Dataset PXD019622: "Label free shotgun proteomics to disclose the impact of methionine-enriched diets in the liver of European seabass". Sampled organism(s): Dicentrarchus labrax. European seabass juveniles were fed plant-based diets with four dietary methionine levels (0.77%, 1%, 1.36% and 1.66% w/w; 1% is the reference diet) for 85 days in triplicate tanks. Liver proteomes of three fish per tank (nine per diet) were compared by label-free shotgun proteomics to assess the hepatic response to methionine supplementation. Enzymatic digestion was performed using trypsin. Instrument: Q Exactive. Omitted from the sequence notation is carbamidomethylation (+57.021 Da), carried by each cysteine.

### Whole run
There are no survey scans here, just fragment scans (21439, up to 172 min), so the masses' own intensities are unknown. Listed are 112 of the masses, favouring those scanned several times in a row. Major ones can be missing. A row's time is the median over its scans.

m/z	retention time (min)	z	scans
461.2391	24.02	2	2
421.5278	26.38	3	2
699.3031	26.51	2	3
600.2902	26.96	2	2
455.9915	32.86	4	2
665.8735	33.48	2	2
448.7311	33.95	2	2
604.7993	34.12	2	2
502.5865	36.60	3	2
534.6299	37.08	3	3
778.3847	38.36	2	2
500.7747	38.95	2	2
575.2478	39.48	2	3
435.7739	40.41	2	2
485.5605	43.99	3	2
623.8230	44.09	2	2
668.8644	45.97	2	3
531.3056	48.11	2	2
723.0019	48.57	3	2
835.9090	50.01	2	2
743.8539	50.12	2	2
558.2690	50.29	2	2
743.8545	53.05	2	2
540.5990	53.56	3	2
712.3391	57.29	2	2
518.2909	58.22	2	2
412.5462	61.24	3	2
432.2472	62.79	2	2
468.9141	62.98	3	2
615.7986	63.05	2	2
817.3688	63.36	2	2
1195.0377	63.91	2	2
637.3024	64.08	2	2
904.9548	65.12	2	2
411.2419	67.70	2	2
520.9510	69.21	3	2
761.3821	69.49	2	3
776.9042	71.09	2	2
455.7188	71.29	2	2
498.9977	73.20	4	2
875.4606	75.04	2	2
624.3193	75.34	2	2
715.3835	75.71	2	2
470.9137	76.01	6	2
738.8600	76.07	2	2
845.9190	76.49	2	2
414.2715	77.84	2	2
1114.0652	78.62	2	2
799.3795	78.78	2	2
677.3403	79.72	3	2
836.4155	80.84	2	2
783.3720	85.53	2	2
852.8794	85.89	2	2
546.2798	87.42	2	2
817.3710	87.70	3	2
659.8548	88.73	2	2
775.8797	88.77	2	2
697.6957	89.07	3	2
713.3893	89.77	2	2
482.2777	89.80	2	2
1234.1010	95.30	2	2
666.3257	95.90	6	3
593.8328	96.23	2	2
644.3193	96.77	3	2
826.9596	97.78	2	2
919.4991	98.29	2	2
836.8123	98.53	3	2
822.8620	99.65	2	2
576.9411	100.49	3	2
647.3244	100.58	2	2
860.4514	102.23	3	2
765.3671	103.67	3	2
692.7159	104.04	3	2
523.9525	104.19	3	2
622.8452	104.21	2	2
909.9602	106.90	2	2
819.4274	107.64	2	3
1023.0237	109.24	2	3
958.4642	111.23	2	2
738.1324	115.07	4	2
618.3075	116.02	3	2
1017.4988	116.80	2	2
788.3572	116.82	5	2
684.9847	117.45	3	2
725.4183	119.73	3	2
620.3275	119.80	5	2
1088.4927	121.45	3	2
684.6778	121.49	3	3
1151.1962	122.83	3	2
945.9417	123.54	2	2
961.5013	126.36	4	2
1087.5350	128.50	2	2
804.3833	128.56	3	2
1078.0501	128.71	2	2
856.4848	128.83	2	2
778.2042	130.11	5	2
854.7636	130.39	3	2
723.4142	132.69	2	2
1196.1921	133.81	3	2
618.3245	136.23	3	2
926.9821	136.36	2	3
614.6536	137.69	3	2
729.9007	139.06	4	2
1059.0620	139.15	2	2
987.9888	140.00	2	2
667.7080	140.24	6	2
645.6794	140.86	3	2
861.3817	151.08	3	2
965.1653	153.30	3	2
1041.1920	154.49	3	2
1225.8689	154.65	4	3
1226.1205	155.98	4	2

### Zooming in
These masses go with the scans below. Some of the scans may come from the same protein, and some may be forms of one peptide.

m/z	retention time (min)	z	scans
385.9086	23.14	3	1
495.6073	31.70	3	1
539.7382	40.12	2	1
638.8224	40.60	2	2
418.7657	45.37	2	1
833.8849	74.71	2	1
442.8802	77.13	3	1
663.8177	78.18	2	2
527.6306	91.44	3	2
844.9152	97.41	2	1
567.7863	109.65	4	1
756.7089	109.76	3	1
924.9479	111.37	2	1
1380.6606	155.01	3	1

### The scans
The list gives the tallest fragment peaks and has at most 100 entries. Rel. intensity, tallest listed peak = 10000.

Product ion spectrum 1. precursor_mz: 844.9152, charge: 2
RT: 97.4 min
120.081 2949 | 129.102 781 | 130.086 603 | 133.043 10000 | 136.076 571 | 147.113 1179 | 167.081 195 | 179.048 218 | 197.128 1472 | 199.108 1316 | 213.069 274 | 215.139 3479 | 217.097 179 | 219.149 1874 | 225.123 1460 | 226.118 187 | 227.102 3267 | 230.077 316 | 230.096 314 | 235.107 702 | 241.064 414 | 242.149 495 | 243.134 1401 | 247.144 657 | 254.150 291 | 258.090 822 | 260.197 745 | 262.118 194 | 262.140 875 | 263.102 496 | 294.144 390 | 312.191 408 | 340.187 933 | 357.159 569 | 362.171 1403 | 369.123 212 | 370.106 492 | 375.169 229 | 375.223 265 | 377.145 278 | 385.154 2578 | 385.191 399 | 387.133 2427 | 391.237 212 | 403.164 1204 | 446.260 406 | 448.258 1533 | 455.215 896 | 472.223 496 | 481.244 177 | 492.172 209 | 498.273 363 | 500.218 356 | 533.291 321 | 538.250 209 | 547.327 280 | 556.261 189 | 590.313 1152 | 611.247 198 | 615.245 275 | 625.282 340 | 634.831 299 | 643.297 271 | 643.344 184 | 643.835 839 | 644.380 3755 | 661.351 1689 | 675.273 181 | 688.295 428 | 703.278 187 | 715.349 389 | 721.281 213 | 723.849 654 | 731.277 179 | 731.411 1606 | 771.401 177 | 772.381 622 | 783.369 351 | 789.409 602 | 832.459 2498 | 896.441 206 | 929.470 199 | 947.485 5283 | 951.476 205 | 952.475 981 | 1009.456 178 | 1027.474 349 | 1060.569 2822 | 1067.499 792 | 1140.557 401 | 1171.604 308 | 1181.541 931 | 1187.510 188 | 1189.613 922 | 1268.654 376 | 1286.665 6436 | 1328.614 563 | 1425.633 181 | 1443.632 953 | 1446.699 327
Fragment matches:
129.10,y1-H2O
130.09,y1-NH3
133.04,immonium C(cam)
147.11,y1
197.13,int PV
199.11,int PE-CO
215.14,a2
225.12,b2-H2O
227.10,int PE
230.10,int CP-CO
243.13,b2
254.15,int PVG
258.09,int CP
260.20,y2
340.19,int PEI
369.12,int CPE-H2O
375.17,a3
385.15,b3-H2O
385.19,int PVGM
387.13,int CPE
391.24,y3
403.16,b3
448.26,y4
455.22,int PEID
472.22,a4
498.27,int PVGMI
500.22,b4
547.33,y5
556.26,int PEIDT
611.25,b5-H2O
634.83,y12-H2O^2
643.30,int PEIDTS
643.84,y12^2
644.38,y6
723.85,y13^2
731.41,y7
832.46,y8
929.47,y9-H2O
947.49,y9
1060.57,y10
1171.60,y11-H2O
1189.61,y11
1268.65,y12-H2O
1286.67,y12
1446.70,y13
Sequences that fit:
1) EICPEIDTSPVGMIK (0.99)
Source protein: Medium-chain acyl-CoA ligase ACSF2, mitochondrial (LOC127356503, A0A8C4HW17)

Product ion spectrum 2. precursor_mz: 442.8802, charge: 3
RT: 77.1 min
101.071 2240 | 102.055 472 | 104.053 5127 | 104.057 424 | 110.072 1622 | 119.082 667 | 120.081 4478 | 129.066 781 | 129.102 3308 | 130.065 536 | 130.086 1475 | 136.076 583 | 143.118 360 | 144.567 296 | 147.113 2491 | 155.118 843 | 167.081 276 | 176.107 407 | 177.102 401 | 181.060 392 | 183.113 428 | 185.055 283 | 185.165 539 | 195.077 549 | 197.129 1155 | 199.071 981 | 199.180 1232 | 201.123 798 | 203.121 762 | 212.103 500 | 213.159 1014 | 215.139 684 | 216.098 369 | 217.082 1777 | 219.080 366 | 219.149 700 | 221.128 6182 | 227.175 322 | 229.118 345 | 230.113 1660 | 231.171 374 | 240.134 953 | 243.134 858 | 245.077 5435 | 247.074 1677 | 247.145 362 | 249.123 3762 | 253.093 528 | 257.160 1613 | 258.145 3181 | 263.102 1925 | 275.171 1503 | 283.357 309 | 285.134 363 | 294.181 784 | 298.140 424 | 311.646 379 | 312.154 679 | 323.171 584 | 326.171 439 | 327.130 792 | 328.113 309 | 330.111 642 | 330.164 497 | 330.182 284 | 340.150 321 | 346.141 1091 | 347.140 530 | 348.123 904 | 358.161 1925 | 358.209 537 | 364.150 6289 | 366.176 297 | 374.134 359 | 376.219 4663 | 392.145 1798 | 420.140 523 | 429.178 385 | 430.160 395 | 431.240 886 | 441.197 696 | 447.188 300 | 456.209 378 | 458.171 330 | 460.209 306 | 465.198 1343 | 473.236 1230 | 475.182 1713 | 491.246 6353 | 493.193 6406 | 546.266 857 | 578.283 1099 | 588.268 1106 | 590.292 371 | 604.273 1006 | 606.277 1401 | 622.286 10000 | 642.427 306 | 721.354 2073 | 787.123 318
Fragment matches:
101.07,immonium Q
102.06,immonium E
104.05,immonium M
120.08,immonium F
129.10,y1-H2O
130.09,y1-NH3
147.11,y1
185.17,int IV-CO
199.07,int DT-H2O
212.10,int TQ-H2O
213.16,int IV
215.14,int EI-CO
217.08,int DT
219.08,int MD-CO
221.13,a2
230.11,int TQ
243.13,int EI
245.08,int DE
247.07,int MD
249.12,b2
257.16,y2-H2O
258.15,y2-NH3
263.10,int FD
275.17,y2
311.65,y5^2
330.11,int MDT-H2O
340.15,int DEI-H2O
346.14,b3-H2O
348.12,int MDT
358.16,int DEI
358.21,y3-H2O
364.15,b3
374.13,int FDE-H2O
376.22,y3
392.15,int FDE
447.19,int VMDT
465.20,a4
473.24,y4-H2O
475.18,b4-H2O
491.25,y4
493.19,b4
578.28,a5
588.27,b5-H2O
604.27,y5-H2O
606.28,b5
622.29,y5
721.35,y6
Sequences that fit:
1) TFDEIVMDTQK (0.99)
Source protein: Protein disulfide-isomerase A4 (PDIA4, E6ZII6)

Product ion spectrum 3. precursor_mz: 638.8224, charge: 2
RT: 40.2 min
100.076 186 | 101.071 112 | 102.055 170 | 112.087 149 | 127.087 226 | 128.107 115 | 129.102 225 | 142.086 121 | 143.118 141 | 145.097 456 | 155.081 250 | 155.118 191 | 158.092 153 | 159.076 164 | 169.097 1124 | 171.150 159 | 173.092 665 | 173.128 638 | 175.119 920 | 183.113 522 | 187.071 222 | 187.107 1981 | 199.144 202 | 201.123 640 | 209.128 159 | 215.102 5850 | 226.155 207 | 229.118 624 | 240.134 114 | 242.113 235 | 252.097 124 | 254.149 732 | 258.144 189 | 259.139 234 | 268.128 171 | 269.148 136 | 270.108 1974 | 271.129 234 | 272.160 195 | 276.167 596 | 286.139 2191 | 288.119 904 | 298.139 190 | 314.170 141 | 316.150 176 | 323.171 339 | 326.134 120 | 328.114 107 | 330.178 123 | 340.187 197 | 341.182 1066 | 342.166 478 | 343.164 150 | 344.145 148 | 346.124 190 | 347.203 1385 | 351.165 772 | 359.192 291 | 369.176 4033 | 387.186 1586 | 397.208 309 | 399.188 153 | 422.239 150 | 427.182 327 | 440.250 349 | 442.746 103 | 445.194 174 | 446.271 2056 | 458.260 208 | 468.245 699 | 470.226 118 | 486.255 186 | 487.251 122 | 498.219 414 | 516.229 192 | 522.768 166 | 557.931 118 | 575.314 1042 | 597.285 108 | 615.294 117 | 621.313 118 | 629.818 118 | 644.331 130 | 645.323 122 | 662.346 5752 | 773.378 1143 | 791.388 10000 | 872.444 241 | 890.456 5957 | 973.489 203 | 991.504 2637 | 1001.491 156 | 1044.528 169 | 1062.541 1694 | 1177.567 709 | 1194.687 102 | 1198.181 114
Fragment matches:
102.06,immonium E
112.09,immonium R-NH3
145.10,int AT-CO
155.08,int AT-H2O
158.09,y1-NH3
159.08,int DA-CO
173.09,int AT
173.13,int TV-CO
175.12,y1
183.11,int TV-H2O
187.07,int DA
187.11,a2
201.12,int TV
215.10,b2
229.12,int VE
254.15,int ATV-H2O
258.14,a3
259.14,y2-NH3
268.13,b3-H2O
270.11,int DAT-H2O
272.16,int ATV
276.17,y2
286.14,b3
288.12,int DAT
298.14,int VES-H2O
316.15,int VES
328.11,int ESE-H2O
330.18,y3-NH3
346.12,int ESE
347.20,y3
359.19,a4
369.18,b4-H2O
387.19,b4
445.19,int VESE
446.27,y4
458.26,a5
468.25,b5-H2O
486.26,b5
487.25,y9-H2O^2
522.77,y10-H2O^2
575.31,y5
597.29,b6-H2O
615.29,b6
629.82,precursor-H2O^2
644.33,y6-H2O
645.32,y6-NH3
662.35,y6
773.38,y7-H2O
791.39,y7
872.44,y8-H2O
890.46,y8
973.49,y9-H2O
991.50,y9
1044.53,y10-H2O
1062.54,y10
1177.57,y11
Sequences that fit:
1) VDATVESEVATR (0.99)
Source protein: Protein disulfide-isomerase A4 (PDIA4, E6ZII6)

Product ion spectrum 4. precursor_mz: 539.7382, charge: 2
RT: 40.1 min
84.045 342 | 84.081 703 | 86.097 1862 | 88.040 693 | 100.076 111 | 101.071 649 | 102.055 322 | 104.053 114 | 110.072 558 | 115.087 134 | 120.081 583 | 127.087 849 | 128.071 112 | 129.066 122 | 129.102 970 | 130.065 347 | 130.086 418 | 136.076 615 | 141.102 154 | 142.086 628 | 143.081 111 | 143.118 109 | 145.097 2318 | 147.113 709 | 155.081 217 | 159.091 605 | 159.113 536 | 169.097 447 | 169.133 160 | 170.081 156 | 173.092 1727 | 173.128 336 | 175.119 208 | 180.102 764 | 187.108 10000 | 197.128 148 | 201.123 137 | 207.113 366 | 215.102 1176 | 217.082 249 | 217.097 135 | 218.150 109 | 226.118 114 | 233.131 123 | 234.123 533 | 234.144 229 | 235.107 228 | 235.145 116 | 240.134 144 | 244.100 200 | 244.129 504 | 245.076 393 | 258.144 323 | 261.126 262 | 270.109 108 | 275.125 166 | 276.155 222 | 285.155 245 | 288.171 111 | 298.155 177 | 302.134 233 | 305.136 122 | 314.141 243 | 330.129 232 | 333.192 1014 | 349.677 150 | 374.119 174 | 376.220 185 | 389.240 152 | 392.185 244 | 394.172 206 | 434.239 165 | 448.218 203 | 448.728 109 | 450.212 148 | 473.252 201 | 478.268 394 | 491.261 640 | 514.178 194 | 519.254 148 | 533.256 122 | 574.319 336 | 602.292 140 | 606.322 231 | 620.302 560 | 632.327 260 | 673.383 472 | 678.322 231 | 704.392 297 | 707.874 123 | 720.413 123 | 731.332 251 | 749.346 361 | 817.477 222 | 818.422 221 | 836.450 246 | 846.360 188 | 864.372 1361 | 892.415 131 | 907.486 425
Fragment matches:
84.05,immonium E-H2O
84.08,immonium K-NH3
88.04,a1
102.06,immonium E
129.10,y1-H2O
130.09,y1-NH3
147.11,y1
159.09,immonium W
187.11,a2
215.10,b2
217.08,int DE-CO
245.08,int DE
302.13,a3
330.13,b3
333.19,y2
374.12,int DEE
434.24,y3
473.25,y4-H2O
491.26,y4
602.29,y5-H2O
620.30,y5
731.33,y6-H2O
749.35,y6
846.36,y7-H2O
864.37,y7
Sequences that fit:
1) DVDEEGTWK (0.99)
Source protein: C-type lectin domain-containing protein (LOC127354689, A0A8C4ELJ4)
Likely interfering peptide: TAAYVNAIEK, charge 2, m/z 540.29; its peaks: b2 173.09, b3 244.13, y2 276.16, y3 389.24, y5 574.32, y6 673.38, y7 836.45, y8 907.49

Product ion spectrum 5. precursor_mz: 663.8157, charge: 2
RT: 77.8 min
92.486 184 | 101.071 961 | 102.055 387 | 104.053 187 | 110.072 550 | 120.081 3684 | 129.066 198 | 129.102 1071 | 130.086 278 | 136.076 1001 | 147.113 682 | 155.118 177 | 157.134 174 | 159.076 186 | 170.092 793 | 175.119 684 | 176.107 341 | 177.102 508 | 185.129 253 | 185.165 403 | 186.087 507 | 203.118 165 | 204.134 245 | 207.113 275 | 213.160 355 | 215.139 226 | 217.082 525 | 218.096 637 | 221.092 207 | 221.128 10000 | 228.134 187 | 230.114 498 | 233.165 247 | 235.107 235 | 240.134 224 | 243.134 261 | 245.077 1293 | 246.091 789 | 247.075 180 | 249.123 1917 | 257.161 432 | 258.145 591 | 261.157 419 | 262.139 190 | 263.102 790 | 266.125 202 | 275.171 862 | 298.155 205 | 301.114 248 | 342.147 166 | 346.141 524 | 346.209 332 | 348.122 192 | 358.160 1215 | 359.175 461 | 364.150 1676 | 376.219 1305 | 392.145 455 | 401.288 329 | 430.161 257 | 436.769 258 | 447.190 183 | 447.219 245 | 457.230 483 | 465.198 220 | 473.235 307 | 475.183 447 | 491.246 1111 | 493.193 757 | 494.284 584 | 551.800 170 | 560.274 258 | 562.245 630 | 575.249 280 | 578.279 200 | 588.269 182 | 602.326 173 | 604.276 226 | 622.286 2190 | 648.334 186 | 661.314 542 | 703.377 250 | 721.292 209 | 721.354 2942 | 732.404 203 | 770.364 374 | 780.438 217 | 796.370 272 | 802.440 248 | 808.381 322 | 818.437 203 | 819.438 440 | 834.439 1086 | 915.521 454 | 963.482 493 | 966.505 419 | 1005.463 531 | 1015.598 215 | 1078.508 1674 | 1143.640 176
The same neutral mass as scan 2, in a different charge state. The peaks in common include that scan's b3, b4, y1, y2, y3, y4, y5 and y6.
Fragment matches:
101.07,immonium Q
102.06,immonium E
104.05,immonium M
120.08,immonium F
129.10,y1-H2O
130.09,y1-NH3
147.11,y1
185.17,int IV-CO
213.16,int IV
215.14,int EI-CO
217.08,int DT
221.13,a2
230.11,int TQ
235.11,int FD-CO
243.13,int EI
245.08,int DE
247.08,int MD
249.12,b2
257.16,y2-H2O
258.15,y2-NH3
263.10,int FD
275.17,y2
346.14,b3-H2O
348.12,int MDT
358.16,int DEI
364.15,b3
376.22,y3
392.15,int FDE
447.19,int VMDT
457.23,int DEIV
465.20,a4
473.24,y4-H2O
475.18,b4-H2O
491.25,y4
493.19,b4
588.27,b5-H2O
604.28,y5-H2O
622.29,y5
721.35,y6
834.44,y7
963.48,y8
1078.51,y9
Sequences that fit:
1) TFDEIVMDTQK (0.99)
Source protein: Protein disulfide-isomerase A4 (PDIA4, E6ZII6)

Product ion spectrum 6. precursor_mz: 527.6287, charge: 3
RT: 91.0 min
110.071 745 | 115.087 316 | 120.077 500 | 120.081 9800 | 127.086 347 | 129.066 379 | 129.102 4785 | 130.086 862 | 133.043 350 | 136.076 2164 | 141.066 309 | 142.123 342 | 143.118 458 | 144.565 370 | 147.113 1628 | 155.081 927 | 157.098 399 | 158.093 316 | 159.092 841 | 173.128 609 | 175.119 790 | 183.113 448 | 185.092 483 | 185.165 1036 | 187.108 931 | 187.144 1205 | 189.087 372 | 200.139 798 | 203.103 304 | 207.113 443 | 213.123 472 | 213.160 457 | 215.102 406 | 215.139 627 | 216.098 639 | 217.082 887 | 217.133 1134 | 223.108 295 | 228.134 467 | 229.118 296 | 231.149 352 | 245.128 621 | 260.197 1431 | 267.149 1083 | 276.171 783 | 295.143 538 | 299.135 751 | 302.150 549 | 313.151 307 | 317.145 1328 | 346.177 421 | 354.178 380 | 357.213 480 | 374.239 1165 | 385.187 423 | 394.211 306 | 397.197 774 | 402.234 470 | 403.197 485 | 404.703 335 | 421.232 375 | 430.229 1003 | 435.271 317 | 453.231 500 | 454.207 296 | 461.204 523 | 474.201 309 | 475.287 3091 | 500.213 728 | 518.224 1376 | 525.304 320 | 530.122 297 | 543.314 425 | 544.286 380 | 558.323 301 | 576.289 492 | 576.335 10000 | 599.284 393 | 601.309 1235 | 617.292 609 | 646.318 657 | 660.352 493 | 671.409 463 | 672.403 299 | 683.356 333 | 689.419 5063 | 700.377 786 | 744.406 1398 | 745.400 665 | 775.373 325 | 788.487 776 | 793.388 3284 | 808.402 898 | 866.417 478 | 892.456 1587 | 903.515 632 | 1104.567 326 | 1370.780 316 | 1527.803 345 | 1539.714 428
Fragment matches:
120.08,immonium F
127.09,int GP-CO
129.10,y1-H2O
130.09,y1-NH3
147.11,y1
155.08,int GP
158.09,b3-H2O^2
185.09,int TT-H2O
185.17,int VI-CO
187.11,int DV-CO
187.14,int IT-CO
189.09,int TD-CO
200.14,int NL-CO
203.10,int TT
207.11,b4-NH3^2
213.16,int VI
215.10,int DV
215.14,int IT
216.10,int TN
217.08,int TD
217.13,int PF-CO
228.13,int NL
245.13,int PF
260.20,y2
276.17,b2
299.14,int TTN-H2O
302.15,int GPF
317.15,int TTN
346.18,int PFT
357.21,y3-NH3
374.24,y3
397.20,b7^2
403.20,int GPFT
430.23,int ITTN
461.20,int PFTD
475.29,y4
558.32,y5-H2O
576.34,y5
660.35,b6-H2O
671.41,y6-H2O
689.42,y6
775.37,b7-H2O
788.49,y7
793.39,b7
892.46,b8
903.52,y8
Sequences that fit:
1) FKGPFTDVITTNLK (0.99)
Source protein: Vesicle-associated membrane protein-associated protein A (VAPA, A0A8P4G5P0)

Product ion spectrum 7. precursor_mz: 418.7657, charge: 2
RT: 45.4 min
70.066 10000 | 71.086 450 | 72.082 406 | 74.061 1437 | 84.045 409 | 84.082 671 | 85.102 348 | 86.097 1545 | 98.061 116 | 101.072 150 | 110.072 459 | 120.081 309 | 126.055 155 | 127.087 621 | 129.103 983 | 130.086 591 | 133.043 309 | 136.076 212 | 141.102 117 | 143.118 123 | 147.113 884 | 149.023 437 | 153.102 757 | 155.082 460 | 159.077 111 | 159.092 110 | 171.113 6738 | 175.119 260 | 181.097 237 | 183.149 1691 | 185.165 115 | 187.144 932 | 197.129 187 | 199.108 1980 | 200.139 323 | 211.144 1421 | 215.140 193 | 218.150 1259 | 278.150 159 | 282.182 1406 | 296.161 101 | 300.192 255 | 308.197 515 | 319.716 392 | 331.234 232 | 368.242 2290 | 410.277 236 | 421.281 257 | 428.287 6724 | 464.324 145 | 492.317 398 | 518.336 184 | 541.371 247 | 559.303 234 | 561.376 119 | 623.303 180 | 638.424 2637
Fragment matches:
70.07,immonium P
74.06,a1
84.08,immonium K-NH3
86.10,immonium L/I
129.10,y1-H2O
130.09,y1-NH3
147.11,y1
171.11,a2
181.10,b2-H2O
183.15,int PI-CO
199.11,b2
200.14,y2-H2O
211.14,int PI
218.15,y2
278.15,b3-H2O
282.18,int PLA
296.16,b3
308.20,int PPI
319.72,y6^2
331.23,y3
368.24,y7^2
410.28,y4-H2O
421.28,int PIPL
428.29,y4
492.32,int PIPLA
518.34,int PPIPL
541.37,y5
638.42,y6
Sequences that fit:
1) TPPIPLAK (0.99)
Source protein: Protein disulfide-isomerase A4 (PDIA4, E6ZII6)

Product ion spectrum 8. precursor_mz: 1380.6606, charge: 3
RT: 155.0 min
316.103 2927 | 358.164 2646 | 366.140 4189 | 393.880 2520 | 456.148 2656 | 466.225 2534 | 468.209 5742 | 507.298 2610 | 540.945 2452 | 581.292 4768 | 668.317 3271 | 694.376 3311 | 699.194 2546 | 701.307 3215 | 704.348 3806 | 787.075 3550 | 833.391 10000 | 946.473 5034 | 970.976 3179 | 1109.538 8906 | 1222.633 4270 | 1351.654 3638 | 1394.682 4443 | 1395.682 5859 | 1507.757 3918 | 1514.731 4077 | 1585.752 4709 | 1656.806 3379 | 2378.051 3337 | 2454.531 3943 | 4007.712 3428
Fragment matches:
468.21,b4
581.29,b5
694.38,b6
704.35,y6
833.39,y7
946.47,y8
1109.54,b10
1222.63,y10
1351.65,y11
1394.68,b13
1395.68,b13+i
1507.76,b14
1514.73,y12
1585.75,y13
1656.81,y14
2378.05,y20
Sequences that fit:
1) (pyro)-QVQELIKDGDDAVIVGVFSDEQDAAYEIYIEACNALR (0.90)
Source protein: Protein disulfide-isomerase A4 (PDIA4, E6ZII6)

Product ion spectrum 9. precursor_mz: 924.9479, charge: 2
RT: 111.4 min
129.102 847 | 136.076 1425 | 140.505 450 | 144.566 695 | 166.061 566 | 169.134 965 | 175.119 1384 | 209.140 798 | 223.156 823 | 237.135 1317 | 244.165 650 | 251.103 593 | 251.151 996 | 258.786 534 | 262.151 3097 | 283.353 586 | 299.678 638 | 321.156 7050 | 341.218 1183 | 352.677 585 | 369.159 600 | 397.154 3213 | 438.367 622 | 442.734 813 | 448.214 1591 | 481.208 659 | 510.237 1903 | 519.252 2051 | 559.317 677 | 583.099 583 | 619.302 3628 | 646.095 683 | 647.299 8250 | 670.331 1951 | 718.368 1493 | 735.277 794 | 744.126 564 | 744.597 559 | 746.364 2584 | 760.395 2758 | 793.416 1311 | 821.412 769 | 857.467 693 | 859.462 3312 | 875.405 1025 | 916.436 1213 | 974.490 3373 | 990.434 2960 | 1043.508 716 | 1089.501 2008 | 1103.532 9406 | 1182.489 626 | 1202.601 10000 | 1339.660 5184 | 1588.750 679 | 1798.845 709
Fragment matches:
175.12,y1
209.14,int HV-CO
223.16,int LH-CO
237.14,int HV
251.15,int LH
262.15,y2
341.22,int VIQ
369.16,a4
397.15,b4
448.21,y4
510.24,b5
519.25,y5
619.30,a6
647.30,b6
670.33,y12^2
718.37,y13-NH3^2
746.36,b7
760.40,y7
859.46,y8
875.41,b8
916.44,precursor-NH3^2
974.49,y9
990.43,b9
1089.50,b10
1103.53,y10
1339.66,y12
Sequences that fit:
1) (pyro)-QPGMLHVEDVIQAGESR (0.99)
Source protein: Medium-chain acyl-CoA ligase ACSF2, mitochondrial (LOC127356503, A0A8C4HW17)

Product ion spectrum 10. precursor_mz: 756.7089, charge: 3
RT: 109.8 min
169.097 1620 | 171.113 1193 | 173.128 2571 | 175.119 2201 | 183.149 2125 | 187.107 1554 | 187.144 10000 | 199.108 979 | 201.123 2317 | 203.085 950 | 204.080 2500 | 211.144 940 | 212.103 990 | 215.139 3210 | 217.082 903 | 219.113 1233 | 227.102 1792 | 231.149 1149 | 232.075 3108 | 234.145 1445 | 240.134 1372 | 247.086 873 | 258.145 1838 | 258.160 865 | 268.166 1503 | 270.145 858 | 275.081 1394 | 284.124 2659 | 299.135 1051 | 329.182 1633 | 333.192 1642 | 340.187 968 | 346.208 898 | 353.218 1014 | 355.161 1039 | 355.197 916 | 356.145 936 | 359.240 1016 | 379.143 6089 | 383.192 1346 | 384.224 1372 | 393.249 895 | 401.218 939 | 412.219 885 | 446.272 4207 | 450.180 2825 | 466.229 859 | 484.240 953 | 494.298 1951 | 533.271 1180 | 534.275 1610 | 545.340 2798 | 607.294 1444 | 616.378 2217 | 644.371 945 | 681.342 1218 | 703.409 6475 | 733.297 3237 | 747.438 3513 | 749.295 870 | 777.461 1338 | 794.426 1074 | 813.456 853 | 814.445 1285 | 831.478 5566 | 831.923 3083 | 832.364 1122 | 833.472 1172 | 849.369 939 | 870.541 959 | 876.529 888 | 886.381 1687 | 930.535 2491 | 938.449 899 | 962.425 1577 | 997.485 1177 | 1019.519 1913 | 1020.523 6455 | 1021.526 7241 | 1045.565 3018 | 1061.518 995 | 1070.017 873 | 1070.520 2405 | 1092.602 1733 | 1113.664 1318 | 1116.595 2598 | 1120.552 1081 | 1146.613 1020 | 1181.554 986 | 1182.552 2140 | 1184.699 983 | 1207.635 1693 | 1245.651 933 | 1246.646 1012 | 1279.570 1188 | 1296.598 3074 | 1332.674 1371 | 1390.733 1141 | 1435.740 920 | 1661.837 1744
Fragment matches:
258.16,b2-H2O
393.25,y3
607.29,b5
777.46,y6
876.53,y7
938.45,b16^2
962.43,b8
1070.52,y18^2
1092.60,y9
1207.64,y10
1435.74,y12
1661.84,y14
Sequences that fit:
1) KFAMEPEEVDSEVLRDFVK (0.90)
Source protein: Protein disulfide-isomerase A4 (PDIA4, E6ZII6)
Likely interfering peptide: SGGPLGLSIVGGSDHASHPFGVNEPGVFISK, charge 4, m/z 755.63; its peaks: y2 234.15, b4 299.14, b5 412.22, y4 494.30, y7 747.44, y11 1146.61, y13 1390.73

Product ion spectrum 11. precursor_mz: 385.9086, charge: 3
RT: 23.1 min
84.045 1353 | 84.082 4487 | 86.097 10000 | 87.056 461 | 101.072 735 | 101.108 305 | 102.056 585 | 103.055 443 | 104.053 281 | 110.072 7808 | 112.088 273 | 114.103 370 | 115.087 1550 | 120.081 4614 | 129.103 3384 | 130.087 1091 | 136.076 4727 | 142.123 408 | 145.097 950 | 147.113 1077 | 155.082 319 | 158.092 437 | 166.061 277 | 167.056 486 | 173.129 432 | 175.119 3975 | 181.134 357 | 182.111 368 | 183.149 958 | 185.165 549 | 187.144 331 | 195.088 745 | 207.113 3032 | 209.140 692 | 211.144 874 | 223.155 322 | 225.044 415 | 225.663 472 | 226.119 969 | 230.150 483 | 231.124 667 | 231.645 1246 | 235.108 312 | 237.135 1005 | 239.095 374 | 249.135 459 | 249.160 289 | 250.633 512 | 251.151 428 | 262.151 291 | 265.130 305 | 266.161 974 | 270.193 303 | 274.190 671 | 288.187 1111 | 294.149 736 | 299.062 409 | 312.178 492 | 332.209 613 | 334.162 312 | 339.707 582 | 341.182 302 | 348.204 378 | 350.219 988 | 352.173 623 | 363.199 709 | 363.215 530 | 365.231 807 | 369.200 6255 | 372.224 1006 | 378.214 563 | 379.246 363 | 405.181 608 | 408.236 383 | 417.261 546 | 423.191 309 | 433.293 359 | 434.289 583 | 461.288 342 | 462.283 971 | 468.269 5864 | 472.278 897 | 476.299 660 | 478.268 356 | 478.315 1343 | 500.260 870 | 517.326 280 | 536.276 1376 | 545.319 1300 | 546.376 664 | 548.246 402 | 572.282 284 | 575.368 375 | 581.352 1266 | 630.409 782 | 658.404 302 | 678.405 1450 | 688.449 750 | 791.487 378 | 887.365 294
Fragment matches:
84.08,immonium K-NH3
86.10,immonium L/I
101.11,a1
110.07,immonium H
112.09,immonium R-NH3
158.09,y1-NH3
175.12,y1
183.15,int IP-CO
195.09,int GH
209.14,int HV-CO
211.14,int IP
237.14,int HV
249.14,b2-NH3
266.16,b2
288.19,b5^2
312.18,y2
339.71,y6^2
348.20,b3-NH3
350.22,int HVI
352.17,y3-NH3
365.23,b3
369.20,y3
461.29,b4-NH3
468.27,y4
478.32,b4
575.37,b5
581.35,y5
678.41,y6
688.45,b6
791.49,y7
Sequences that fit:
1) KHVIPLVGHR (0.99)
Source protein: Protein disulfide-isomerase A4 (PDIA4, E6ZII6)

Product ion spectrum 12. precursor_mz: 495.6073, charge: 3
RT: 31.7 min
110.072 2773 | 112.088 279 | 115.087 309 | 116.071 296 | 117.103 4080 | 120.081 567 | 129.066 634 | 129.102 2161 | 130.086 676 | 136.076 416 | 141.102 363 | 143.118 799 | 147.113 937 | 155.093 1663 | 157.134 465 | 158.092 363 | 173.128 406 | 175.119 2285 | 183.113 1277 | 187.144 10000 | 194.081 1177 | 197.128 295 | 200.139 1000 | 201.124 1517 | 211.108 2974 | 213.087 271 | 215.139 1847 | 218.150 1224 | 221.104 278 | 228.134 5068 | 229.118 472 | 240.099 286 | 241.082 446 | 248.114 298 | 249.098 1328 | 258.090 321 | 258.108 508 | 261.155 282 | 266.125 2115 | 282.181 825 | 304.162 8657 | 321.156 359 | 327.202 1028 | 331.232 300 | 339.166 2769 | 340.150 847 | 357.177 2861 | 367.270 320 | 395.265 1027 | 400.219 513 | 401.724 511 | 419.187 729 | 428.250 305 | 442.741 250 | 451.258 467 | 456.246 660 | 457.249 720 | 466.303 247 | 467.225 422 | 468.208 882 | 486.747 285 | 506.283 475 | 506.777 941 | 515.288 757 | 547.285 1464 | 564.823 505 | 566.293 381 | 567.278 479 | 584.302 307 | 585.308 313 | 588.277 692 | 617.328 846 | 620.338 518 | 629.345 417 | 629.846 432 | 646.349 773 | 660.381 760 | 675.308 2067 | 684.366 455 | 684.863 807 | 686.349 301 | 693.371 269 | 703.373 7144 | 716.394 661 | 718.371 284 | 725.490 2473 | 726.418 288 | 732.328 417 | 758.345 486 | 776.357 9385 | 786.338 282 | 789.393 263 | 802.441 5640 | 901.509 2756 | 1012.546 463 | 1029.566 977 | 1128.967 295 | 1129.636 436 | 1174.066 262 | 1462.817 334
Fragment matches:
112.09,immonium R-NH3
158.09,y1-NH3
175.12,y1
200.14,a2
201.12,int EV-CO
211.11,b2-NH3
228.13,b2
229.12,int EV
240.10,int QE-H2O
258.11,int QE
304.16,y2
327.20,int VQV
339.17,b3-H2O
340.15,b3-NH3
357.18,b3
400.22,int GVKD
401.72,y7^2
419.19,y3
428.25,a4
442.74,y8-NH3^2
451.26,y8^2
456.25,b4
506.28,y9-H2O^2
506.78,y9-NH3^2
515.29,y9^2
547.29,y4
564.82,y10^2
566.29,b5-H2O
567.28,b5-NH3
584.30,b5
620.34,y11-H2O^2
629.35,y11^2
629.85,y11^2+i
646.35,y5
684.37,y12-H2O^2
684.86,y12-NH3^2
686.35,y6-NH3
693.37,y12^2
703.37,y6
802.44,y7
901.51,y8
1012.55,y9-NH3
1029.57,y9
Sequences that fit:
1) VQEVQVVGVKDER (0.99)
Source protein: Medium-chain acyl-CoA ligase ACSF2, mitochondrial (LOC127356503, A0A8C4HW17)

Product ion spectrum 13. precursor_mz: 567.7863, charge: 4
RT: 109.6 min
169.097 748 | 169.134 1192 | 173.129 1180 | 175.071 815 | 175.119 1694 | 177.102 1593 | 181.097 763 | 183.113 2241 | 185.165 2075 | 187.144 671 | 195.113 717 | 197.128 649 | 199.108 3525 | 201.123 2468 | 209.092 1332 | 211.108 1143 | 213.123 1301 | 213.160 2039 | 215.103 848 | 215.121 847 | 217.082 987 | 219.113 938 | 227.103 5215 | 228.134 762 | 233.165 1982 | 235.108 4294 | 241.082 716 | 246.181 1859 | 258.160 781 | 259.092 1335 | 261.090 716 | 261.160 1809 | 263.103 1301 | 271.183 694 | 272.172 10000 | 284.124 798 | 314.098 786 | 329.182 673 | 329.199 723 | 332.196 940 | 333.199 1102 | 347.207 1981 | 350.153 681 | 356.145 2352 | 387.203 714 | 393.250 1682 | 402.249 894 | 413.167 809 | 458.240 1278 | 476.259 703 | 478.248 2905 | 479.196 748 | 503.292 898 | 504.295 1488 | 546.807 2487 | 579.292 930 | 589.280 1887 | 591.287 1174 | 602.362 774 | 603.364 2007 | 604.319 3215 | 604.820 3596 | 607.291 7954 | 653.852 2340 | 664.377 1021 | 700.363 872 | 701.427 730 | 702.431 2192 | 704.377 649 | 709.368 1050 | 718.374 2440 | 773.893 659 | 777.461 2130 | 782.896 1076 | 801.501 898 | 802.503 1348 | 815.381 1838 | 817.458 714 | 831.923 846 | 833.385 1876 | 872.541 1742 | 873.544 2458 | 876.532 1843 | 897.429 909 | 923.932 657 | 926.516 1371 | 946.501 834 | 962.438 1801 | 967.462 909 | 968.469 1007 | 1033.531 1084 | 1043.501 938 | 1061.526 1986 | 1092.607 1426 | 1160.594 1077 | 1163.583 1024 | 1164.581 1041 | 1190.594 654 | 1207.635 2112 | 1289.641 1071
Same neutral mass as scan 10, at another charge and at about the same time. The peaks in common include that scan's b5, y3, y6, y7, y9 and y10.
Fragment matches:
197.13,y3^2
246.18,y2
258.16,b2-H2O
329.20,b3-H2O
347.21,b3
350.15,int FAM
356.15,int EPE
393.25,y3
478.25,b4
479.20,int FAME
503.29,y8^2
546.81,y9^2
579.29,a5
589.28,b5-H2O
604.32,y10^2
604.82,y10^2+i
607.29,b5
653.85,y11^2
664.38,y5
709.37,y12-H2O^2
718.37,y12^2
773.89,y13-H2O^2
777.46,y6
782.90,y13^2
815.38,b7-H2O
833.39,b7
876.53,y7
1092.61,y9
1190.59,y10-NH3
1207.64,y10
Sequences that fit:
1) KFAMEPEEVDSEVLRDFVK (0.99)
Source protein: Protein disulfide-isomerase A4 (PDIA4, E6ZII6)

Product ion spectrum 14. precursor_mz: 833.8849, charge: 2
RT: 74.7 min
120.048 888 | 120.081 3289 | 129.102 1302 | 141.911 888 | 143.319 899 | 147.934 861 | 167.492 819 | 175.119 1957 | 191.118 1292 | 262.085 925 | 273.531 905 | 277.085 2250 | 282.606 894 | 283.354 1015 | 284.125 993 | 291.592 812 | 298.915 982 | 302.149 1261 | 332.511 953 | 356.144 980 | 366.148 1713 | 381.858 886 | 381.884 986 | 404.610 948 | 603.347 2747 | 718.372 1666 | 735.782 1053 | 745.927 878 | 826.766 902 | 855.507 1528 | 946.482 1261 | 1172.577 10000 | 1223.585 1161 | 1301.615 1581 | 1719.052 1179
Fragment matches:
120.08,immonium F
175.12,y1
191.12,a2
277.09,int M(ox)E
302.15,b3-CH4SO
356.14,int EPE
366.15,b3
603.35,y5
718.37,y6
946.48,y8
1172.58,y10
1301.62,y11
Sequences that fit:
1) FAM(ox)EPEEVDSEVLR (0.90)
Source protein: Protein disulfide-isomerase A4 (PDIA4, E6ZII6)

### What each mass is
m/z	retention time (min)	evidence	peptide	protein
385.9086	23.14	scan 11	KHVIPLVGHR	PDIA4
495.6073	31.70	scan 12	VQEVQVVGVKDER	Medium-chain acyl-CoA ligase ACSF2, mitochondrial (A0A8C4HW17)
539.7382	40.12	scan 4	DVDEEGTWK	C-type lectin domain-containing protein (A0A8C4ELJ4)
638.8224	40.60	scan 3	VDATVESEVATR	PDIA4
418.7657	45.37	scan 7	TPPIPLAK	PDIA4
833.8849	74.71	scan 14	FAM(ox)EPEEVDSEVLR	PDIA4
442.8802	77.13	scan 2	TFDEIVMDTQK	PDIA4
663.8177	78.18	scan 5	TFDEIVMDTQK	PDIA4
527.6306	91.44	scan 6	FKGPFTDVITTNLK	VAPA
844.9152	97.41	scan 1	EICPEIDTSPVGMIK	Medium-chain acyl-CoA ligase ACSF2, mitochondrial (A0A8C4HW17)
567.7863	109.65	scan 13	KFAMEPEEVDSEVLRDFVK	PDIA4
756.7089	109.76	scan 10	KFAMEPEEVDSEVLRDFVK	PDIA4
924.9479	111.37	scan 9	(pyro)-QPGMLHVEDVIQAGESR	Medium-chain acyl-CoA ligase ACSF2, mitochondrial (A0A8C4HW17)
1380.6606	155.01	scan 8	(pyro)-QVQELIKDGDDAVIVGVFSDEQDAAYEIYIEACNALR	PDIA4

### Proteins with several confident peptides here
- Scans 1, 9 and 12: 3 peptides of Medium-chain acyl-CoA ligase ACSF2, mitochondrial (LOC127356503, A0A8C4HW17). These scans cover residues 184-198, 215-231 and 524-536 of its 604 residues.
- Scans 2, 3, 5, 7, 8, 10, 11, 13 and 14: 7 peptides of Protein disulfide-isomerase A4 (PDIA4, E6ZII6). These scans cover residues 225-244, 293-329, 389-398, 483-501 and 532-542 of its 643 residues.